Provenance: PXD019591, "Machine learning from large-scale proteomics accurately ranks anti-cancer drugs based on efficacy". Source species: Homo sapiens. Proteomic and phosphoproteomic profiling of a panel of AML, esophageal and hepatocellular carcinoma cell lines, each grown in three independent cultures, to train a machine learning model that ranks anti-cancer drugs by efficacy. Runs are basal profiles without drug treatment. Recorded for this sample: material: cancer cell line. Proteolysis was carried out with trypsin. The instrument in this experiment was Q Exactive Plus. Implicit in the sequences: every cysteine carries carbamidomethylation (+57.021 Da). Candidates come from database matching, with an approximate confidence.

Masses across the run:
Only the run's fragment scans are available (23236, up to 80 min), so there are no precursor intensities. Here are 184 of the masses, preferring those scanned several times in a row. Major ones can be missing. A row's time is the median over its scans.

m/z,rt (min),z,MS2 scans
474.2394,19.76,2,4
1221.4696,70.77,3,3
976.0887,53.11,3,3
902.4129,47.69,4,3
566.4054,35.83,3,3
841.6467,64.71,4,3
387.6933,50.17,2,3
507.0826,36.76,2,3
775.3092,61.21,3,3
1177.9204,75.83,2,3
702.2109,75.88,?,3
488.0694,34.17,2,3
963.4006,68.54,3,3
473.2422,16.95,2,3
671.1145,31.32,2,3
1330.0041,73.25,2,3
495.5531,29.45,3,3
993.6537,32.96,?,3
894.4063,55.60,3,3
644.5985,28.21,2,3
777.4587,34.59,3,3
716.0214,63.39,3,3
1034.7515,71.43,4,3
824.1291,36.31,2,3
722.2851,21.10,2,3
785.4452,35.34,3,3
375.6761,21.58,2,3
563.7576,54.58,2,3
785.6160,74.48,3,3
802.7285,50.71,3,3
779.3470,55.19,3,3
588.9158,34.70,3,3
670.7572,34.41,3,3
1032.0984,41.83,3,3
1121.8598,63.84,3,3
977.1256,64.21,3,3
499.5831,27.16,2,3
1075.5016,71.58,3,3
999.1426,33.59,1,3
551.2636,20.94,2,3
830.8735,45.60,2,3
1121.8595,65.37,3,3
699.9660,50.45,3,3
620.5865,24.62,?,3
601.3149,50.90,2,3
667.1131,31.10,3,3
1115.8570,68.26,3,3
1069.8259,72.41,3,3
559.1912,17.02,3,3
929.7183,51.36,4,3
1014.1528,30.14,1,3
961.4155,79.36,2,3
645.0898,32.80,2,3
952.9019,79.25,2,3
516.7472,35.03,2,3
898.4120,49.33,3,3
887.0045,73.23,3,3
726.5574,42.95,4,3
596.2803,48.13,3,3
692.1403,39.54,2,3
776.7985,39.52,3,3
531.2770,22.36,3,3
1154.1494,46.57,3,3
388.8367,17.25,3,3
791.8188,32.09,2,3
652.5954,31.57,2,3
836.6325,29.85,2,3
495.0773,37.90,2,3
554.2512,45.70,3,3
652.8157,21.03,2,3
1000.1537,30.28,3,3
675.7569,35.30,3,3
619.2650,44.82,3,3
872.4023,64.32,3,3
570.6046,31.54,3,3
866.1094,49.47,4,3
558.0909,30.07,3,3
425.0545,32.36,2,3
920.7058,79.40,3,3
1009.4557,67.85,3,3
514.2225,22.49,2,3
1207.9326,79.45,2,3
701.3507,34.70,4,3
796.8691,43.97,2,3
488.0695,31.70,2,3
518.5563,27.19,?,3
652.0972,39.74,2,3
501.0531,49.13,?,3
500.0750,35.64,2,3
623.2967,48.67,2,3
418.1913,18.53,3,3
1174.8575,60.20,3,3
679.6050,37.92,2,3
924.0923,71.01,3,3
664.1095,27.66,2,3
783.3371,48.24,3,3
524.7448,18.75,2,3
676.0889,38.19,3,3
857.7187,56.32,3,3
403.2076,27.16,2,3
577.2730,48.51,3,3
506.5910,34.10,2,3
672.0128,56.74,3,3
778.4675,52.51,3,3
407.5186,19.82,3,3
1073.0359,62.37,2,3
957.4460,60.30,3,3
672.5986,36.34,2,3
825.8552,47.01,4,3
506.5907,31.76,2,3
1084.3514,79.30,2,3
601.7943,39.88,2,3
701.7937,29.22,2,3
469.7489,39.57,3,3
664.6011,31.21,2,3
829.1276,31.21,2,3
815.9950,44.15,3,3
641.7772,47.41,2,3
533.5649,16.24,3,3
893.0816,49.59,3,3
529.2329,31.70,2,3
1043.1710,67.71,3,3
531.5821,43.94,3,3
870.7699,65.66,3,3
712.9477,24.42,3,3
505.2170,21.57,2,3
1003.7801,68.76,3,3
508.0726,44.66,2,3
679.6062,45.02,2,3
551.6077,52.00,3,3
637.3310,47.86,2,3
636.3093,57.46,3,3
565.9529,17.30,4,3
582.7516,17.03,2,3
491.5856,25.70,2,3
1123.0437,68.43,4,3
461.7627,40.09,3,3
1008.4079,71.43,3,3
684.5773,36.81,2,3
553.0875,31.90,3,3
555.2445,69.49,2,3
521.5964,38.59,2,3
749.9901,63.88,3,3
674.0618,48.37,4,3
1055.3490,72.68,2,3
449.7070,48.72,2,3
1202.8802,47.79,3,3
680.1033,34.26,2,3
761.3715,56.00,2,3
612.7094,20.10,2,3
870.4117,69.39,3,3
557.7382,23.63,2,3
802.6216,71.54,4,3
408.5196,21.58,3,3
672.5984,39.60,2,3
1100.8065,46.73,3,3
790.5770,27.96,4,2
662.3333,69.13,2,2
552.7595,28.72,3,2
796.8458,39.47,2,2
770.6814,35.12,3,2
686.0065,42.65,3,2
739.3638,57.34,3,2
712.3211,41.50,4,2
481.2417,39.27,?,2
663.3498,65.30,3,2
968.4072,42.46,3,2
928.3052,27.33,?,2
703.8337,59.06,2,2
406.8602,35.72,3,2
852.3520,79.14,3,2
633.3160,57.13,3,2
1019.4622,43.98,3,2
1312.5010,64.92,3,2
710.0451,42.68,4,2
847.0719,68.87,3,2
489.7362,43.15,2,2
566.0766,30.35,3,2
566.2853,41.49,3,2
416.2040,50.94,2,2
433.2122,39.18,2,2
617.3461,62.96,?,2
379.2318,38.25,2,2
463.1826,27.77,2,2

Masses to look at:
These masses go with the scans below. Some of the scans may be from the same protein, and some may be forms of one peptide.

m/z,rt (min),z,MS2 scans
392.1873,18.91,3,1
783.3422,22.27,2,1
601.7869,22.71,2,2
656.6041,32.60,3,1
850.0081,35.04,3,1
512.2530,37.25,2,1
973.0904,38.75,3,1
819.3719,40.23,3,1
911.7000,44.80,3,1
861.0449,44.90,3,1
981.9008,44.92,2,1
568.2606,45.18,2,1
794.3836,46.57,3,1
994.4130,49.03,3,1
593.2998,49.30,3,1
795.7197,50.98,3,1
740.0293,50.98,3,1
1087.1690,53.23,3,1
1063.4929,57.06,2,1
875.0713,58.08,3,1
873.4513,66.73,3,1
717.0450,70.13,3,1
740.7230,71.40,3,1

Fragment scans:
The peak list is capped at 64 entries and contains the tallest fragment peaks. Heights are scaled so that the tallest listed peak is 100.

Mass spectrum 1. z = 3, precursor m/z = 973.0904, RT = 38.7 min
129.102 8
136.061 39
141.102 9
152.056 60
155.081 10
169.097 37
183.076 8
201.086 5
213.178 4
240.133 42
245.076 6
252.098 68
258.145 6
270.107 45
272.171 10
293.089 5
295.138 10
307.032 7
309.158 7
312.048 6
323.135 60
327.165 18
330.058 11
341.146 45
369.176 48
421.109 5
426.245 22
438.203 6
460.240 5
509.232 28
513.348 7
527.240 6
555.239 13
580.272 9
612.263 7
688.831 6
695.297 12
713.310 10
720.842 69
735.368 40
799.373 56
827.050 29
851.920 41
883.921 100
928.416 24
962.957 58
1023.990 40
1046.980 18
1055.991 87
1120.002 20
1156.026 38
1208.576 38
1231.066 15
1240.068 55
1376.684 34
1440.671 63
Putative IDs: {"[+42.0106]-SAS[+79.9663]APAAEGEGTPTQPASEKEPEM[+15.9949]PGPR": "50%", "[+42.0106]-S[+79.9663]ASAPAAEGEGTPTQPASEKEPEM[+15.9949]PGPR": "45%"}
Protein: Protein DEK (DEK, P35659)
Peak annotations, assuming the first:
mz,ion
141.102,int(AP-CO)
155.081,int(PG)
169.097,int(AP)
183.076,b2-H2O+
201.086,b2+
240.133,int(APA)
258.145,int(EK)
270.107,b3-H3PO4+
272.171,y2+
309.158,int(PTQ-H2O)
327.165,int(PTQ)
341.146,b4-H3PO4+
369.176,int(PAAE)
421.109,b4-H2O+
426.245,y4+
438.203,b5-H3PO4+
509.232,b6-H3PO4+
555.239,int(PAAEGE)
580.272,b7-H3PO4+
720.842,y13++
799.373,y7+
851.920,y16-CH4SO++
883.921,y16++
928.416,y8+
962.957,y18++
1023.990,y20-CH4SO++
1046.980,y20-H2O++
1055.991,y20++
1156.026,y22++
1231.066,y24-H2O++
1240.068,y24++
1376.684,y13-CH4SO+
1440.671,y13+

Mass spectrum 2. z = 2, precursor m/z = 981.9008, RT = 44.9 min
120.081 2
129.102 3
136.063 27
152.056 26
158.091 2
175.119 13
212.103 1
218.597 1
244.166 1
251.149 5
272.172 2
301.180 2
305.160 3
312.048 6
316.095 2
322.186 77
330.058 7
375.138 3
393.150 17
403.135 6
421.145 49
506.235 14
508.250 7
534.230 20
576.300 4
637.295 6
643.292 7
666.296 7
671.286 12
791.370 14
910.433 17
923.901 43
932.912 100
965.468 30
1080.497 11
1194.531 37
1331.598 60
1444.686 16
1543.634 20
Putative IDs: {"[+42.0106]-S[+79.9663]GDHLHNDSQIEADFR": "99%"}
Protein: DNA topoisomerase 1 (TOP1, P11387)
Peak annotations:
mz,ion
120.081,imm(F)
158.091,y1-NH3+
175.119,y1+
251.149,int(HL)
305.160,y2-NH3+
322.186,y2+
421.145,b4-H3PO4+
508.250,y4+
534.230,b5-H3PO4+
637.295,y5+
666.296,y11++
671.286,b6-H3PO4+
791.370,y13++
932.912,prec-H3PO4++
965.468,y8+
1080.497,y9+
1194.531,y10+
1331.598,y11+
1444.686,y12+
1543.634,b14-H3PO4+

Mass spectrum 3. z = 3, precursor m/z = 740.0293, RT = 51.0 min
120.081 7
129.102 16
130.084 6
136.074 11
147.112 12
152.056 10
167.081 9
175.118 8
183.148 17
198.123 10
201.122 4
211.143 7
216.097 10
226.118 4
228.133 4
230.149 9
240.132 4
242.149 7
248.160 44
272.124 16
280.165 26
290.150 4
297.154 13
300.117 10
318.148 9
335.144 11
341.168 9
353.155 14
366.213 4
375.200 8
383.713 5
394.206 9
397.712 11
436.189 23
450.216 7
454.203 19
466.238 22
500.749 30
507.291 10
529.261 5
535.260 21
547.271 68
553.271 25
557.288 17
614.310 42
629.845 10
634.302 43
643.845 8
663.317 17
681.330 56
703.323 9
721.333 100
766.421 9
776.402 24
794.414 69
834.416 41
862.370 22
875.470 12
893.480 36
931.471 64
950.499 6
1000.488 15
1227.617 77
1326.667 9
Putative IDs: {"SQHTVQLVGGLS[+79.9663]PLSSPSDTK": "99%"}
Protein: Apoptotic chromatin condensation inducer in the nucleus (ACIN1, Q9UKV3)
Peak annotations:
mz,ion
129.102,y1-H2O+
130.084,y1-NH3+
147.112,y1+
183.148,int(PL-CO)
201.122,int(TV)
211.143,int(PL)
216.097,b2+
228.133,int(VQ)
230.149,y2-H2O+
242.149,int(QL)
248.160,y2+
272.124,int(SSP)
300.117,int(PSD)
335.144,b3-H2O+
341.168,b6++
353.155,b3+
397.712,b7++
436.189,b4-H2O+
450.216,y4+
454.203,b4+
466.238,y9++
500.749,y10-H3PO4++
529.261,y5-H2O+
535.260,b5-H2O+
547.271,y5+
553.271,b5+
557.288,y11-H3PO4++
614.310,y13-H3PO4++
634.302,y6+
643.845,b13-H3PO4++
663.317,b6-H2O+
681.330,b6+
703.323,y7-H2O+
721.333,y7+
766.421,a7+
776.402,b7-H2O+
794.414,b7+
834.416,y8+
875.470,b8-H2O+
893.480,b8+
931.471,y9+
950.499,b9+
1000.488,y10-H3PO4+
1227.617,y13-H3PO4+

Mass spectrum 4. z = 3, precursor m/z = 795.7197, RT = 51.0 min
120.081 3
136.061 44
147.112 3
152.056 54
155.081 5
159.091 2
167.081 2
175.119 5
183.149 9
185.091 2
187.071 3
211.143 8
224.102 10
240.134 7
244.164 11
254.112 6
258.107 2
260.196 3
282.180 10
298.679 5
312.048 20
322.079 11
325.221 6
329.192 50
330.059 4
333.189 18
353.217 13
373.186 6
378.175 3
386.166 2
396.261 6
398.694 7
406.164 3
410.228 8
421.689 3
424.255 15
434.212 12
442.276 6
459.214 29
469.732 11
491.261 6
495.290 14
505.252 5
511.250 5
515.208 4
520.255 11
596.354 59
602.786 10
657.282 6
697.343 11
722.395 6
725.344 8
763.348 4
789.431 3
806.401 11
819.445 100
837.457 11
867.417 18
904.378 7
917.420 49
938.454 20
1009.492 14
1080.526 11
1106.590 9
Putative IDs: {"AAPLAAGGEEAAATTSVPGS[+79.9663]PGLPGR": "99%"}
Protein: Leucine-rich repeat and calponin homology domain-containing protein 4 (LRCH4, O75427)
Peak annotations:
mz,ion
155.081,int(PG)
175.119,y1+
183.149,int(PL-CO)
187.071,int(GE)
211.143,int(PL)
240.134,b3+
282.180,int(APL)
298.679,y6++
322.079,int(PGS[+79.9663])
325.221,a4+
329.192,y3+
333.189,y7-H3PO4++
353.217,b4+
396.261,a5+
410.228,y9-H3PO4++
424.255,b5+
442.276,y4+
459.214,y9++
495.290,b6+
596.354,y6+
602.786,y12++
722.395,y8-H3PO4+
763.348,y7+
819.445,y9-H3PO4+
867.417,b10+
917.420,y9+
938.454,b11+
1009.492,b12+
1080.526,b13+
1106.590,y12-H3PO4+

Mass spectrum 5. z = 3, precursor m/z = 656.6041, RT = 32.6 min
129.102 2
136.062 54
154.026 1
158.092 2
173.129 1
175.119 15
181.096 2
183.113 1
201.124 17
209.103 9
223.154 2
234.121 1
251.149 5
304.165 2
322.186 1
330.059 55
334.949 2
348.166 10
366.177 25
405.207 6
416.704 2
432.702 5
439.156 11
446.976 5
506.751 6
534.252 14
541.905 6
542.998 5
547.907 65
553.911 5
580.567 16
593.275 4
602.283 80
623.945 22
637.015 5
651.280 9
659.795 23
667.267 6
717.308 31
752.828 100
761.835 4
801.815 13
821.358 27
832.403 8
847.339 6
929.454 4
Putative IDs: {"DLHADDSRIS[+79.9663]EDETER": "80%", "DLHADDS[+79.9663]RISEDETER": "20%"}
Protein: Apoptotic chromatin condensation inducer in the nucleus (ACIN1, Q9UKV3)
Peak annotations, assuming the first:
mz,ion
158.092,y1-NH3+
175.119,y1+
201.124,a2+
209.103,int(HA)
223.154,int(LH-CO)
251.149,int(LH)
304.165,y2+
322.186,int(LHA)
348.166,b3-H2O+
366.177,b3+
405.207,y3+
439.156,int(HADD)
534.252,y4+
580.567,y14+++
602.283,y10-H3PO4++
623.945,prec-H3PO4+++
659.795,y11-H3PO4++
667.267,b6+
717.308,y12-H3PO4++
752.828,y13-H3PO4++
801.815,y13++
821.358,y14-H3PO4++
847.339,y7-H3PO4+

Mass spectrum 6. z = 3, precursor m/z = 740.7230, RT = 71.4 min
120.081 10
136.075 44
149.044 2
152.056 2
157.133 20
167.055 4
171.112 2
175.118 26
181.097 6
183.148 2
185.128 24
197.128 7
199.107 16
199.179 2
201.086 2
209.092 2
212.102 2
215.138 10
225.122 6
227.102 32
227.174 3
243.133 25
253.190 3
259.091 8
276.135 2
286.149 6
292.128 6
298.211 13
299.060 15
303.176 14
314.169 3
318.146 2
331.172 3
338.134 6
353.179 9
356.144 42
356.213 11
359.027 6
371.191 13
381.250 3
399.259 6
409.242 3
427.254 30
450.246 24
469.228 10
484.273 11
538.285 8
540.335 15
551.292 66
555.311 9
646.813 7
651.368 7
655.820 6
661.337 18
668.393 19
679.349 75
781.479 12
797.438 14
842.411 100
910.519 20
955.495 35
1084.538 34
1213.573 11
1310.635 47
Putative IDs: {"ALLELQLEPEELYQTFQR": "99%"}
Protein: Elongation factor 2 (EEF2, P13639)
Peak annotations:
mz,ion
120.081,imm(F)
136.075,imm(Y)
157.133,a2+
175.118,y1+
185.128,b2+
199.107,int(EP-CO)
199.179,int(LL-CO)
209.092,int(EP-H2O)
215.138,int(LE-CO)
225.122,int(LE-H2O)
227.102,int(EP)
227.174,int(LL)
243.133,int(LE)
259.091,int(EE)
276.135,int(FQ)
286.149,y2-NH3+
292.128,int(YQ)
298.211,b3+
303.176,y2+
331.172,y5-H2O++
338.134,int(EPE-H2O)
353.179,int(ELQ-H2O)
356.144,int(EPE)
371.191,int(ELQ)
399.259,a4+
409.242,b4-H2O+
427.254,b4+
450.246,y3+
469.228,int(LEPE)
484.273,int(LELQ)
540.335,b5+
551.292,y4+
646.813,y10-H2O++
651.368,b6-NH3+
655.820,y10++
661.337,y5-H2O+
668.393,b6+
679.349,y5+
781.479,b7+
842.411,y6+
910.519,b8+
955.495,y7+
1084.538,y8+
1213.573,y9+
1310.635,y10+

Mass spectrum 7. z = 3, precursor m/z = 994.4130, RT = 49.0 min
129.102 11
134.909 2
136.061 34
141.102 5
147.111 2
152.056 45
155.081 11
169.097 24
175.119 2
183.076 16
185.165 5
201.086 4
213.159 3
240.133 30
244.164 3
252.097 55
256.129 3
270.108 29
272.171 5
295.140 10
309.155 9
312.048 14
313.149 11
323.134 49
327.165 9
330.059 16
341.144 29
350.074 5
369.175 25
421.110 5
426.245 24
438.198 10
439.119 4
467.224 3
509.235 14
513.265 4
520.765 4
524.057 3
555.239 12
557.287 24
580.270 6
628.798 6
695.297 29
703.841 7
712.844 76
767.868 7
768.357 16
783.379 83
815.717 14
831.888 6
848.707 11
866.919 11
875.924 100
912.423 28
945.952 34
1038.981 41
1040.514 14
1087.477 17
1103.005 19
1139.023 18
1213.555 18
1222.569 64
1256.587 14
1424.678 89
Putative IDs: {"[+42.0106]-S[+79.9663]ASAPAAEGEGT[+79.9663]PTQPASEKEPEMPGPR": "60%", "[+42.0106]-SAS[+79.9663]APAAEGEGT[+79.9663]PTQPASEKEPEMPGPR": "35%"}
Protein: Protein DEK (DEK, P35659)
Peak annotations, assuming the first:
mz,ion
141.102,int(AP-CO)
155.081,int(PG)
169.097,int(AP)
175.119,y1+
183.076,b2-H3PO4+
201.086,int(AE)
240.133,int(APA)
256.129,int(SAP)
270.108,b3-H3PO4+
272.171,y2+
309.155,int(PTQ-H2O)
327.165,int(PTQ)
341.144,b4-H3PO4+
350.074,b3-H2O+
369.175,int(PAAE)
421.110,b4-H2O+
426.245,y4+
438.198,b5-H3PO4+
439.119,b4+
509.235,b6-H3PO4+
513.265,int(PASEK)
520.765,y9++
555.239,int(PAAEGE)
557.287,y5+
580.270,b7-H3PO4+
628.798,y11++
703.841,y13-H2O++
712.844,y13++
767.868,y14-H2O++
768.357,y14-NH3++
783.379,y7+
866.919,y16-H2O++
875.924,y16++
912.423,y8+
945.952,y18-H3PO4++
1038.981,y20-H3PO4++
1040.514,y9+
1139.023,y22-H3PO4++
1256.587,y11+
1424.678,y13+

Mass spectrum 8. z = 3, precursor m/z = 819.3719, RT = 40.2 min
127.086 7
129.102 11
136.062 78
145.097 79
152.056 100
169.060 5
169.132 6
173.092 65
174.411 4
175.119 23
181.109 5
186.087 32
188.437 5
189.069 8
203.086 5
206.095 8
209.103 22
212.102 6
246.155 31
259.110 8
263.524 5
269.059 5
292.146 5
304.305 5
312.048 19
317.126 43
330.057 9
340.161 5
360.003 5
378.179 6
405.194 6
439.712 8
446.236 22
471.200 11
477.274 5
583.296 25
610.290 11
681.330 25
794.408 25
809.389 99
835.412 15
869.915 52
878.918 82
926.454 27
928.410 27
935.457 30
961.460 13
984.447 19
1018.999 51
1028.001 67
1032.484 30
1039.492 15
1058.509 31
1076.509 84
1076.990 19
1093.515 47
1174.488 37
Putative IDs: {"TAMGQLSSQGLHAPTS[+79.9663]PEHAEAR": "95%"}
Protein: Integrator complex assembly factor BRAT1 (BRAT1, Q6PJG6)
Peak annotations:
mz,ion
145.097,a2+
173.092,b2+
175.119,y1+
181.109,int(HA-CO)
186.087,int(GQ)
189.069,int(MG)
203.086,int(AM)
209.103,int(HA)
246.155,y2+
292.146,y5++
317.126,int(MGQ)
405.194,y7++
439.712,y8-H3PO4++
446.236,y4+
471.200,b5-H2O+
583.296,y5+
681.330,b14-H2O++
809.389,y7+
835.412,y16-H3PO4++
878.918,y17-H3PO4++
928.410,b18-H2O++
935.457,y18-H3PO4++
984.447,y18++
1028.001,y20-H3PO4++
1076.509,y10-H3PO4+
1076.990,y20++
1093.515,y21-H3PO4++
1174.488,y10+

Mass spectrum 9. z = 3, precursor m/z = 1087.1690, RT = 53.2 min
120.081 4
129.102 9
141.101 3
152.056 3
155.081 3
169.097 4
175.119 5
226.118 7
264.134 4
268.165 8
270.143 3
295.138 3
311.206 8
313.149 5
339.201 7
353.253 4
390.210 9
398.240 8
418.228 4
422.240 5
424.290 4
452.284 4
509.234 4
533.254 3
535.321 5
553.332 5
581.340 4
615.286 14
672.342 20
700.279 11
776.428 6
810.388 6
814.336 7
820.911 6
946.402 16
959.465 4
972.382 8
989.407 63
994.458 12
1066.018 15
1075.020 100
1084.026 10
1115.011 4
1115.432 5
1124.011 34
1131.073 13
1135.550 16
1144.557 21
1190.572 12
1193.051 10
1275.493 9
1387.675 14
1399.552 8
Putative IDs: {"APGLITPGS[+79.9663]PPPAQQNQYVHISSS[+79.9663]PQNTGR": "50%", "APGLITPGS[+79.9663]PPPAQQNQYVHISS[+79.9663]SPQNTGR": "15%", "APGLITPGS[+79.9663]PPPAQQNQYVHIS[+79.9663]SSPQNTGR": "10%", "APGLIT[+79.9663]PGSPPPAQQNQYVHISSS[+79.9663]PQNTGR": "5%", "none of these": "20%"}
Protein: Ataxin-1 (ATXN1, P54253), if the peptide is right
Peak annotations, assuming the first:
mz,ion
141.101,a2+
169.097,b2+
175.119,y1+
226.118,b3+
311.206,a4+
339.201,b4+
424.290,a5+
452.284,b5+
535.321,b6-H2O+
553.332,b6+
672.342,y6+
776.428,b9-H3PO4+
1144.557,y21-H3PO4++

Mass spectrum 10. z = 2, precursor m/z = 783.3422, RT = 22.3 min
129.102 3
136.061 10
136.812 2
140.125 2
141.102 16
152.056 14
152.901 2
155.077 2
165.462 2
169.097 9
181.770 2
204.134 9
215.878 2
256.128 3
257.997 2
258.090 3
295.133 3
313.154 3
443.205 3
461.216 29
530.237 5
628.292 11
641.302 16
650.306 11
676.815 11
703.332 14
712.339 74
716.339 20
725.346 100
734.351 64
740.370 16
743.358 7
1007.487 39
Putative IDs: {"PASGPSSRPTS[+79.9663]PCGK": "95%"}
Protein: Nuclear factor of activated T-cells, cytoplasmic 3 (NFATC3, Q12968)
Peak annotations:
mz,ion
129.102,y1-H2O+
141.102,a2+
169.097,b2+
204.134,y2+
256.128,b3+
258.090,int(PC)
313.154,b4+
443.205,y4-H2O+
461.216,y4+
530.237,y5-H3PO4+
650.306,y13-H3PO4++
734.351,prec-H3PO4++
740.370,b8+
1007.487,b11-H3PO4+

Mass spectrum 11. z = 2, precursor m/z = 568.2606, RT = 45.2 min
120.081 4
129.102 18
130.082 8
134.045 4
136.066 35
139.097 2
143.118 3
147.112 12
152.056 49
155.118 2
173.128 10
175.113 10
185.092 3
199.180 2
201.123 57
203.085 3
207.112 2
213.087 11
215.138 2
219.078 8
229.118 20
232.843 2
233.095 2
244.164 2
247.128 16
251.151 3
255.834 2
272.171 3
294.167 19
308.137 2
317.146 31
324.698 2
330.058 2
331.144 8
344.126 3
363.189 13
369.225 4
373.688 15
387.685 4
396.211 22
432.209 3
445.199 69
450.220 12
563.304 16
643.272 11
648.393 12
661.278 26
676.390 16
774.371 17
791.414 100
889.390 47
Putative IDs: {"RHS[+79.9663]SLIDID": "95%", "RHSS[+79.9663]LIDID": "5%"}
Protein: RAS guanyl-releasing protein 2 (RASGRP2, Q7LDG7)
Peak annotations, assuming the first:
mz,ion
134.045,y1+
173.128,int(SL-CO)
201.123,int(SL)
229.118,y2-H2O+
247.128,y2+
294.167,b2+
331.144,b5++
363.189,b3-H3PO4+
387.685,b6++
396.211,b7-H3PO4++
445.199,b7++
450.220,b4-H3PO4+
563.304,b5-H3PO4+
643.272,b5-H2O+
661.278,b5+
676.390,b6-H3PO4+
774.371,b6+
791.414,b7-H3PO4+
889.390,b7+

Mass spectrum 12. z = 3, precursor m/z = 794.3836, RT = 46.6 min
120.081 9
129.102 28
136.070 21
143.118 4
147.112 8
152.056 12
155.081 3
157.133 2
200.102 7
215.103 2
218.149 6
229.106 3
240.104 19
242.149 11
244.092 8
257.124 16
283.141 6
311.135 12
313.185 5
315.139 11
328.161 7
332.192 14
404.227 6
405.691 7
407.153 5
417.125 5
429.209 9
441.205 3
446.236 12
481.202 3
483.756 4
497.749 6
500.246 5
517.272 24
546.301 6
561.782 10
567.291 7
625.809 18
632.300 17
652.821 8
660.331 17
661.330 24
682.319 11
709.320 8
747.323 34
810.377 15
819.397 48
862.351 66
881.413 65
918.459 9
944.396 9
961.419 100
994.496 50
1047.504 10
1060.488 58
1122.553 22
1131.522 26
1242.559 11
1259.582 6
Putative IDs: {"KQFYDQALQQAVVDDDANNAK": "99%"}
Protein: CD81 antigen (CD81, P60033)
Peak annotations:
mz,ion
120.081,b2-H2O++
129.102,y1-H2O+
147.112,y1+
200.102,int(QA)
215.103,int(VD)
218.149,y2+
242.149,int(LQ)
244.092,int(DQ)
257.124,int(QQ)
313.185,int(QAL)
328.161,int(QQA)
332.192,y3+
404.227,b3+
405.691,b6++
407.153,int(YDQ)
417.125,int(DDDA)
429.209,y4-NH3+
446.236,y4+
497.749,b8++
500.246,y5-NH3+
517.272,y5+
561.782,b9++
567.291,b4+
625.809,b10++
632.300,y6+
652.821,b11-NH3++
661.330,b11++
682.319,b5+
747.323,y7+
810.377,b6+
862.351,y8+
881.413,b7+
944.396,y9-NH3+
961.419,y9+
994.496,b8+
1060.488,y10+
1122.553,b9+
1131.522,y11+
1242.559,y12-NH3+
1259.582,y12+

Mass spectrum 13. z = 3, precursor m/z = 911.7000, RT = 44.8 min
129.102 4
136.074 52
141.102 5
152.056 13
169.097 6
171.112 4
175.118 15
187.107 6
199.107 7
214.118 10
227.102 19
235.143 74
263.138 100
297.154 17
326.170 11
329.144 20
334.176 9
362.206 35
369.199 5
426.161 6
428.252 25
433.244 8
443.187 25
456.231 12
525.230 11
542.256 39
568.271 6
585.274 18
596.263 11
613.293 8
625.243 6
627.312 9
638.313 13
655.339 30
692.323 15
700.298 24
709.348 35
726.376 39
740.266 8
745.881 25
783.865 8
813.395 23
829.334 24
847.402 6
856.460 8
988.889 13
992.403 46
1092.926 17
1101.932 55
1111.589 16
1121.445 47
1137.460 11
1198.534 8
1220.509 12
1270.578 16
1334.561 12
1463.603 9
Putative IDs: {"VYVAPEVDS[+79.9663]DDENVEYEDESGHR": "99%"}
Protein: Golgi-associated PDZ and coiled-coil motif-containing protein (GOPC, Q9HD26)
Peak annotations:
mz,ion
136.074,imm(Y)
141.102,int(AP-CO)
169.097,int(AP)
171.112,int(VA)
175.118,y1+
199.107,int(PE-CO)
214.118,int(NV)
227.102,int(PE)
235.143,a2+
263.138,b2+
326.170,int(PEV)
334.176,int(YVA)
362.206,b3+
369.199,y3+
433.244,b4+
456.231,y4+
585.274,y5+
700.298,y6+
829.334,y7+
988.889,y17-H3PO4++
992.403,y8+
1101.932,y19-H3PO4++
1121.445,y9+
1137.460,b10-H2O+
1220.509,y10+
1334.561,y11+
1463.603,y12+

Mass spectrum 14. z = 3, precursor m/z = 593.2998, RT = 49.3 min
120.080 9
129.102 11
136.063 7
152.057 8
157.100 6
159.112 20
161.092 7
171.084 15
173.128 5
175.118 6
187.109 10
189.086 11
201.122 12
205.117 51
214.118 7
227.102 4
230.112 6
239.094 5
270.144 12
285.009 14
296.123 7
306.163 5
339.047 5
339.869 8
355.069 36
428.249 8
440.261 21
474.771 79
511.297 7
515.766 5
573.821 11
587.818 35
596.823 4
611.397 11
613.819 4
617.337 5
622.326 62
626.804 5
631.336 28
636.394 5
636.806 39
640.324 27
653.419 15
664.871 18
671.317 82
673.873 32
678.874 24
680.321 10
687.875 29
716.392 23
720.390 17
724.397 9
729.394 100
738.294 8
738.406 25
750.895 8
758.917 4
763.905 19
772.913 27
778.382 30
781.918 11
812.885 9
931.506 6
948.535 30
Putative IDs: {"RLGGLRPES[+79.9663]PESLTSV": "99%"}
Protein: Coiled-coil domain-containing protein 86 (CCDC86, Q9H6F5)
Peak annotations:
mz,ion
161.092,int(TS-CO)
173.128,int(SL-CO)
187.109,y2-H2O+
189.086,int(TS)
201.122,int(SL)
205.117,y2+
227.102,int(PE)
306.163,y3+
440.261,b8++
474.771,b9-H3PO4++
587.818,b11-H3PO4++
631.336,b12-H3PO4++
636.394,b6-NH3+
636.806,b11++
653.419,b6+
671.317,b12-H2O++
680.321,b12++
687.875,b13-H3PO4++
738.406,b14-H3PO4++
778.382,b14-H2O++
781.918,b15-H3PO4++
948.535,b9-H3PO4+

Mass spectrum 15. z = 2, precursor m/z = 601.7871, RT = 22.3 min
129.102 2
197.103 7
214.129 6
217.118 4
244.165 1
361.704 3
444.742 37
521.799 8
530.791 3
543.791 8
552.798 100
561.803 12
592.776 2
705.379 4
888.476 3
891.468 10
Putative IDs: {"GRPARPSPS[+79.9663]PT": "65%", "none of these": "35%"}
Protein: Centrosomal protein CCDC61 (CCDC61, Q9Y6R9), if the peptide is right
Peak annotations:
mz,ion
197.103,b2-NH3+
214.129,b2+
217.118,y2+
361.704,b7++
444.742,b9-H3PO4++
552.798,prec-H3PO4++
592.776,prec-H2O++
705.379,b7-NH3+
888.476,b9-H3PO4+
891.468,y9-H3PO4+

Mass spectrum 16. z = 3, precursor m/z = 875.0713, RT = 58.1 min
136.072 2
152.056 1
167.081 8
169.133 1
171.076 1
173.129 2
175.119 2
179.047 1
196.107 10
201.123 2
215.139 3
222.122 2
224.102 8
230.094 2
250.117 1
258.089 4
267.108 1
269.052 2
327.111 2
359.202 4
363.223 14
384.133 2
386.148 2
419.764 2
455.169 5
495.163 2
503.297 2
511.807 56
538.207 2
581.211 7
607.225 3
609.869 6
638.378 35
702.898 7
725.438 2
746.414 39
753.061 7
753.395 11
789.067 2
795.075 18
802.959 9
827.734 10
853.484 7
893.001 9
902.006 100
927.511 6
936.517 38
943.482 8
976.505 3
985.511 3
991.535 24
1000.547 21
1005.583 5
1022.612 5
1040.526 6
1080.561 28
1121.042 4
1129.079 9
Putative IDs: {"TS[+79.9663]PCQS[+79.9663]PTISEGPVPSLPIRPSR": "85%", "T[+79.9663]SPCQS[+79.9663]PTISEGPVPSLPIRPSR": "10%"}
Protein: Synaptojanin-1 (SYNJ1, O43426)
Peak annotations, assuming the first:
mz,ion
171.076,b2-H3PO4+
173.129,int(IS-CO)
175.119,y1+
201.123,int(IS)
215.139,int(TI)
230.094,int(PC-CO)
258.089,int(PC)
269.052,b2+
359.202,y3+
363.223,y6++
386.148,int(PCQ)
419.764,y7++
503.297,y9-NH3++
511.807,y9++
609.869,y11++
638.378,y12++
702.898,y13++
725.438,y6+
746.414,y14++
802.959,y15++
853.484,y16++
893.001,y17-H2O++
902.006,y17++
936.517,y18-H3PO4++
976.505,y18-H2O++
985.511,y18++
1000.547,y19-H3PO4++
1005.583,y9-NH3+
1022.612,y9+
1040.526,y19-H2O++
1080.561,y20-H3PO4++
1121.042,y20-NH3++
1129.079,y21-H3PO4++

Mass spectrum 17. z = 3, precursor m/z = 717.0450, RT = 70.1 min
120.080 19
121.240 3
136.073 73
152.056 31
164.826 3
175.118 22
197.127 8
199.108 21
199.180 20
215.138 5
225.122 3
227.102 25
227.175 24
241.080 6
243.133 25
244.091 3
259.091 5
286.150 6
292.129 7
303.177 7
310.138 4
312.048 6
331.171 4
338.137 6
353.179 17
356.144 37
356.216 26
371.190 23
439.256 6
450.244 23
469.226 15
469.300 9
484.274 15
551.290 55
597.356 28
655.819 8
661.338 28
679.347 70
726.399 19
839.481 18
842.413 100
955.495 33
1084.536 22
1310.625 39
Relative to scan 6, the neutral mass is about 71.03 Da lighter. Shared peaks include that scan's y3+, y4+, y5+, y6+, y7+, y8+, y10+ and y10++. Moved by the same mass: scan 6's b3+ to 227.175 (b2+ here), b4+ to 356.216 (b3+ here), b5+ to 469.300 (b4+ here), b6+ to 597.356 (b5+ here), b8+ to 839.481 (b7+ here).
Putative IDs: {"LLELQLEPEELYQTFQR": "99%"}
Protein: Elongation factor 2 (EEF2, P13639)
Peak annotations:
mz,ion
120.080,imm(F)
136.073,imm(Y)
175.118,y1+
199.108,int(EP-CO)
199.180,a2+
215.138,int(LE-CO)
225.122,int(LE-H2O)
227.102,int(EP)
227.175,b2+
241.080,int(EE-H2O)
243.133,int(LE)
259.091,int(EE)
286.150,y2-NH3+
292.129,int(YQ)
303.177,y2+
331.171,y5-H2O++
353.179,int(ELQ-H2O)
356.144,int(EPE)
356.216,b3+
371.190,int(ELQ)
450.244,y3+
469.226,int(LEPE)
469.300,b4+
484.274,int(LELQ)
551.290,y4+
597.356,b5+
655.819,y10++
661.338,y5-H2O+
679.347,y5+
839.481,b7+
842.413,y6+
955.495,y7+
1084.536,y8+
1310.625,y10+

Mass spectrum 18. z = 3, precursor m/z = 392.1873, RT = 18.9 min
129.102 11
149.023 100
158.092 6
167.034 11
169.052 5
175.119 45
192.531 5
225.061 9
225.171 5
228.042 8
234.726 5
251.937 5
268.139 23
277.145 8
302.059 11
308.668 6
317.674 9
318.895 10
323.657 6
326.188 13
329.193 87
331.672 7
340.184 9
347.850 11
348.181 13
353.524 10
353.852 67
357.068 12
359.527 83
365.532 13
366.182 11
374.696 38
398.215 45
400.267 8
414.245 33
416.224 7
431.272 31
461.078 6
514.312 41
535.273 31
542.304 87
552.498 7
Putative IDs: {"RLGSQHS[+79.9663]PGR": "99%"}
Protein: Abl interactor 1 (ABI1, Q8IZP0)
Peak annotations:
mz,ion
158.092,y1-NH3+
175.119,y1+
268.139,y5-H3PO4++
329.193,y3+
331.672,b6-NH3++
340.184,b6++
359.527,prec-H3PO4+++
374.696,b7-H3PO4++
398.215,y4-H3PO4+
414.245,b4+
514.312,a5+
535.273,y5-H3PO4+
542.304,b5+

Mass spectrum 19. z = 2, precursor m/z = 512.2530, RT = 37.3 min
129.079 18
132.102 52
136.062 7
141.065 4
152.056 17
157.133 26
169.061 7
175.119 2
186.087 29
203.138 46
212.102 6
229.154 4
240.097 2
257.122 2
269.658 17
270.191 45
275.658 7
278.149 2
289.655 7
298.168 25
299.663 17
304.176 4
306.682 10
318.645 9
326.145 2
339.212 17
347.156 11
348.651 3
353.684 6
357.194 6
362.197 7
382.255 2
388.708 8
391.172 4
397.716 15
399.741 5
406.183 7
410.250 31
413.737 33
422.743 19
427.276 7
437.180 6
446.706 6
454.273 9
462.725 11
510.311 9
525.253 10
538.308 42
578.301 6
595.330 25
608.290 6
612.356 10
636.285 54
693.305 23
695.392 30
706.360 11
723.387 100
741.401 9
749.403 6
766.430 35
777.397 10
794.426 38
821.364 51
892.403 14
Putative IDs: {"RLS[+79.9663]AQGQAI": "99%"}
Protein: Symplekin (SYMPK, Q92797)
Peak annotations:
mz,ion
132.102,y1+
186.087,int(QG)
203.138,y2+
257.122,int(AQG)
269.658,b5-H3PO4++
270.191,b2+
298.168,b6-H3PO4++
318.645,b5++
339.212,b3-H3PO4+
347.156,b6++
362.197,b7-H3PO4++
397.716,b8-H3PO4++
410.250,b4-H3PO4+
446.706,b8++
538.308,b5-H3PO4+
595.330,b6-H3PO4+
608.290,a5+
636.285,b5+
693.305,b6+
723.387,b7-H3PO4+
794.426,b8-H3PO4+
821.364,b7+
892.403,b8+

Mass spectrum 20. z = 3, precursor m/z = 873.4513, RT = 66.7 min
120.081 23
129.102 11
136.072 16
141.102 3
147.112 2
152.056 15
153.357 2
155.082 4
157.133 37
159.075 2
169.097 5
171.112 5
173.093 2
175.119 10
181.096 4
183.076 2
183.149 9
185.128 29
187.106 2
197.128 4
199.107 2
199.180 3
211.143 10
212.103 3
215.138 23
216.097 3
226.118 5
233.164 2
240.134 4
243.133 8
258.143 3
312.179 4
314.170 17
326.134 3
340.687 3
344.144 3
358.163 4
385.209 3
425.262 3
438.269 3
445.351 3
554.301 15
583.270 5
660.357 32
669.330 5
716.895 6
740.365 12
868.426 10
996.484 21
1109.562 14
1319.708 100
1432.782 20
Putative IDs: {"ALEAGGSSGLEDVLPLLQQADELHR": "99%"}
Protein: Regulator of microtubule dynamics protein 3 (RMDN3, Q96TC7)
Peak annotations:
mz,ion
157.133,a2+
171.112,int(GL)
175.119,y1+
183.149,int(LP-CO)
185.128,b2+
211.143,int(LP)
215.138,int(LE-CO)
240.134,int(SGL-H2O)
243.133,int(LE)
258.143,int(SGL)
312.179,y2+
314.170,b3+
326.134,int(EDV-H2O)
344.144,int(EDV)
385.209,b4+
425.262,y3+
554.301,y4+
660.357,y11++
669.330,y5+
716.895,y12++
740.365,y6+
868.426,y7+
996.484,y8+
1109.562,y9+
1319.708,y11+
1432.782,y12+

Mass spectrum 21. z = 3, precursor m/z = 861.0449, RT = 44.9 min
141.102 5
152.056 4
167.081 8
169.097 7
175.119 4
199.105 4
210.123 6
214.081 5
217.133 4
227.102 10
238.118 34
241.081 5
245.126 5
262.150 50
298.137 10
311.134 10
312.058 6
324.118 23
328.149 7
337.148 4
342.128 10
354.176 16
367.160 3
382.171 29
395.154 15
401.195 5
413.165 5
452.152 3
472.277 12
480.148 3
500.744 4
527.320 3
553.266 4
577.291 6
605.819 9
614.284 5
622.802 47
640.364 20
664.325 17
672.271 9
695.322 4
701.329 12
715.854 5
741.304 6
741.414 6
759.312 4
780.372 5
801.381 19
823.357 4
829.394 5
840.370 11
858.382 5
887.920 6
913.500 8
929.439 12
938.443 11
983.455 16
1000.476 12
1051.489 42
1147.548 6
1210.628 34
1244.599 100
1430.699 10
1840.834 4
Putative IDs: {"SGS[+79.9663]PAPETTNESVPFAQHSSLDSR": "90%", "S[+79.9663]GSPAPETTNESVPFAQHSSLDSR": "5%"}
Protein: Histone-lysine N-methyltransferase SETD1A (SETD1A, O15047)
Peak annotations, assuming the first:
mz,ion
141.102,int(PA-CO)
169.097,int(PA)
175.119,y1+
199.105,int(PE-CO)
214.081,b3-H3PO4+
227.102,int(PE)
245.126,y2-NH3+
262.150,y2+
298.137,int(APE)
311.134,b4-H3PO4+
312.058,b3+
328.149,int(PET)
382.171,b5-H3PO4+
401.195,y7++
452.152,a5+
480.148,b5+
500.744,y9++
577.291,y5+
614.284,y11-NH3++
622.802,y11++
664.325,y6+
715.854,y13++
780.372,y14++
801.381,y7+
887.920,y16++
929.439,y8+
938.443,y17++
983.455,y9-NH3+
1000.476,y9+
1051.489,y19++
1147.548,y10+
1244.599,y11+
1430.699,y13+

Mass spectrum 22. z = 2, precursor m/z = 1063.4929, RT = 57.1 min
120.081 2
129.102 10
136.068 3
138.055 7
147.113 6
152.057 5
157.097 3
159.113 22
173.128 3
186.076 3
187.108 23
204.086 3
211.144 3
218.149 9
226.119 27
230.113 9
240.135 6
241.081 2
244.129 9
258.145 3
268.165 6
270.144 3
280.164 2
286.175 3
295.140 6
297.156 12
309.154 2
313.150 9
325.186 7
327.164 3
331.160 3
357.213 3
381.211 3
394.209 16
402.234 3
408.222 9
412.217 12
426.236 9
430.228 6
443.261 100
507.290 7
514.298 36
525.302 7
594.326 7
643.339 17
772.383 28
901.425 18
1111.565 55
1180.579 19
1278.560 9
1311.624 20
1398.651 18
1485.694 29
Putative IDs: {"SVVGSLSSMS[+79.9663]PLEEEAPQAK": "99%"}
Protein: Symplekin (SYMPK, Q92797)
Peak annotations:
mz,ion
129.102,y1-H2O+
147.113,y1+
157.097,int(VG)
159.113,a2+
187.108,b2+
211.144,int(PL)
218.149,y2+
226.119,int(PQ)
240.135,int(GSL-H2O)
244.129,int(VGS)
258.145,int(GSL)
268.165,b3-H2O+
286.175,b3+
297.156,int(APQ)
325.186,b4-H2O+
357.213,int(VGSL)
402.234,a5+
412.217,b5-H2O+
426.236,y4-NH3+
430.228,b5+
443.261,y4+
514.298,y5+
525.302,b6-H2O+
643.339,y6+
772.383,y7+
901.425,y8+
1111.565,y10+
1180.579,y11-H3PO4+
1278.560,y11+
1311.624,y12-H3PO4+
1398.651,y13-H3PO4+
1485.694,y14-H3PO4+

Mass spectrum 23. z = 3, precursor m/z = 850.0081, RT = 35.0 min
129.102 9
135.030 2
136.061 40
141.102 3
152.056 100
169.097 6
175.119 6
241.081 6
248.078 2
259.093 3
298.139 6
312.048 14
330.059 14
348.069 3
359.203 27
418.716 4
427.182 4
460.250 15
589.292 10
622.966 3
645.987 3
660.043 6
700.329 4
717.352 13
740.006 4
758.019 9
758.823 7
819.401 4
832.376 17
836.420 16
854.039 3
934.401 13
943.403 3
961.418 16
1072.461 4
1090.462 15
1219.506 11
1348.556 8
Putative IDs: {"AAKLS[+79.9663]EGS[+79.9663]QPAEEEEDQETPSR": "99%"}
Protein: Apoptotic chromatin condensation inducer in the nucleus (ACIN1, Q9UKV3)
Peak annotations:
mz,ion
175.119,y1+
298.139,int(PAE)
359.203,y3+
427.182,int(PAEE)
460.250,y4+
589.292,y5+
700.329,y6-NH3+
717.352,y6+
758.823,y13++
832.376,y7+
934.401,b9-H3PO4+
943.403,y8-H2O+
961.418,y8+
1072.461,y9-H2O+
1090.462,y9+
1219.506,y10+
1348.556,y11+

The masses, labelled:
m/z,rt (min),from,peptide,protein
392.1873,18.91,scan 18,RLGSQHS[+79.9663]PGR,ABI1
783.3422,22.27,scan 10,PASGPSSRPTS[+79.9663]PCGK,NFATC3
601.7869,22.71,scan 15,GRPARPSPS[+79.9663]PT (uncertain),"CCDC61, if the peptide is right"
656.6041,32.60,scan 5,DLHADDSRIS[+79.9663]EDETER (site uncertain),ACIN1
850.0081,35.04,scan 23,AAKLS[+79.9663]EGS[+79.9663]QPAEEEEDQETPSR,ACIN1
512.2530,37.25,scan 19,RLS[+79.9663]AQGQAI,SYMPK
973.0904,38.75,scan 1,[+42.0106]-SAS[+79.9663]APAAEGEGTPTQPASEKEPEM[+15.9949]PGPR (site uncertain),DEK
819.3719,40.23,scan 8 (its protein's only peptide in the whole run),TAMGQLSSQGLHAPTS[+79.9663]PEHAEAR,BRAT1 (rests on one peptide)
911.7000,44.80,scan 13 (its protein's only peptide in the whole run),VYVAPEVDS[+79.9663]DDENVEYEDESGHR,GOPC (rests on one peptide)
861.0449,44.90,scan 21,SGS[+79.9663]PAPETTNESVPFAQHSSLDSR (site uncertain),SETD1A
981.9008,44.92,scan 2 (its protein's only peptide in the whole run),[+42.0106]-S[+79.9663]GDHLHNDSQIEADFR,TOP1 (rests on one peptide)
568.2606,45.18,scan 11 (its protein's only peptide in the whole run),RHS[+79.9663]SLIDID (site uncertain),RASGRP2 (rests on one peptide)
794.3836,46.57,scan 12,KQFYDQALQQAVVDDDANNAK,CD81
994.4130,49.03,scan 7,[+42.0106]-S[+79.9663]ASAPAAEGEGT[+79.9663]PTQPASEKEPEMPGPR (site uncertain),DEK
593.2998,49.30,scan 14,RLGGLRPES[+79.9663]PESLTSV,CCDC86
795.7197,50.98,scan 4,AAPLAAGGEEAAATTSVPGS[+79.9663]PGLPGR,LRCH4
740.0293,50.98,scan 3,SQHTVQLVGGLS[+79.9663]PLSSPSDTK,ACIN1
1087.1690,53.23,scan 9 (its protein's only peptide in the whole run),APGLITPGS[+79.9663]PPPAQQNQYVHISSS[+79.9663]PQNTGR (uncertain),"ATXN1, if the peptide is right (rests on one peptide)"
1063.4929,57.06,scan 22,SVVGSLSSMS[+79.9663]PLEEEAPQAK,SYMPK
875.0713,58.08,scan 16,TS[+79.9663]PCQS[+79.9663]PTISEGPVPSLPIRPSR (site uncertain),SYNJ1
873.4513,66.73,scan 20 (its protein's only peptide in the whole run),ALEAGGSSGLEDVLPLLQQADELHR,RMDN3 (rests on one peptide)
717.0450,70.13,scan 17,LLELQLEPEELYQTFQR,EEF2
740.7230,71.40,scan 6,ALLELQLEPEELYQTFQR,EEF2

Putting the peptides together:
- Scans 3, 5 and 23: 3 peptides of Apoptotic chromatin condensation inducer in the nucleus (ACIN1, Q9UKV3). These scans cover residues 236-257, 467-487 and 889-904 of its 1341 residues.
- Scans 6 and 17: 2 peptides of Elongation factor 2 (EEF2, P13639). These scans cover residues 163-180 of its 858 residues.
- Scans 19 and 22: 2 peptides of Symplekin (SYMPK, Q92797). These scans cover residues 492-520 of its 1274 residues.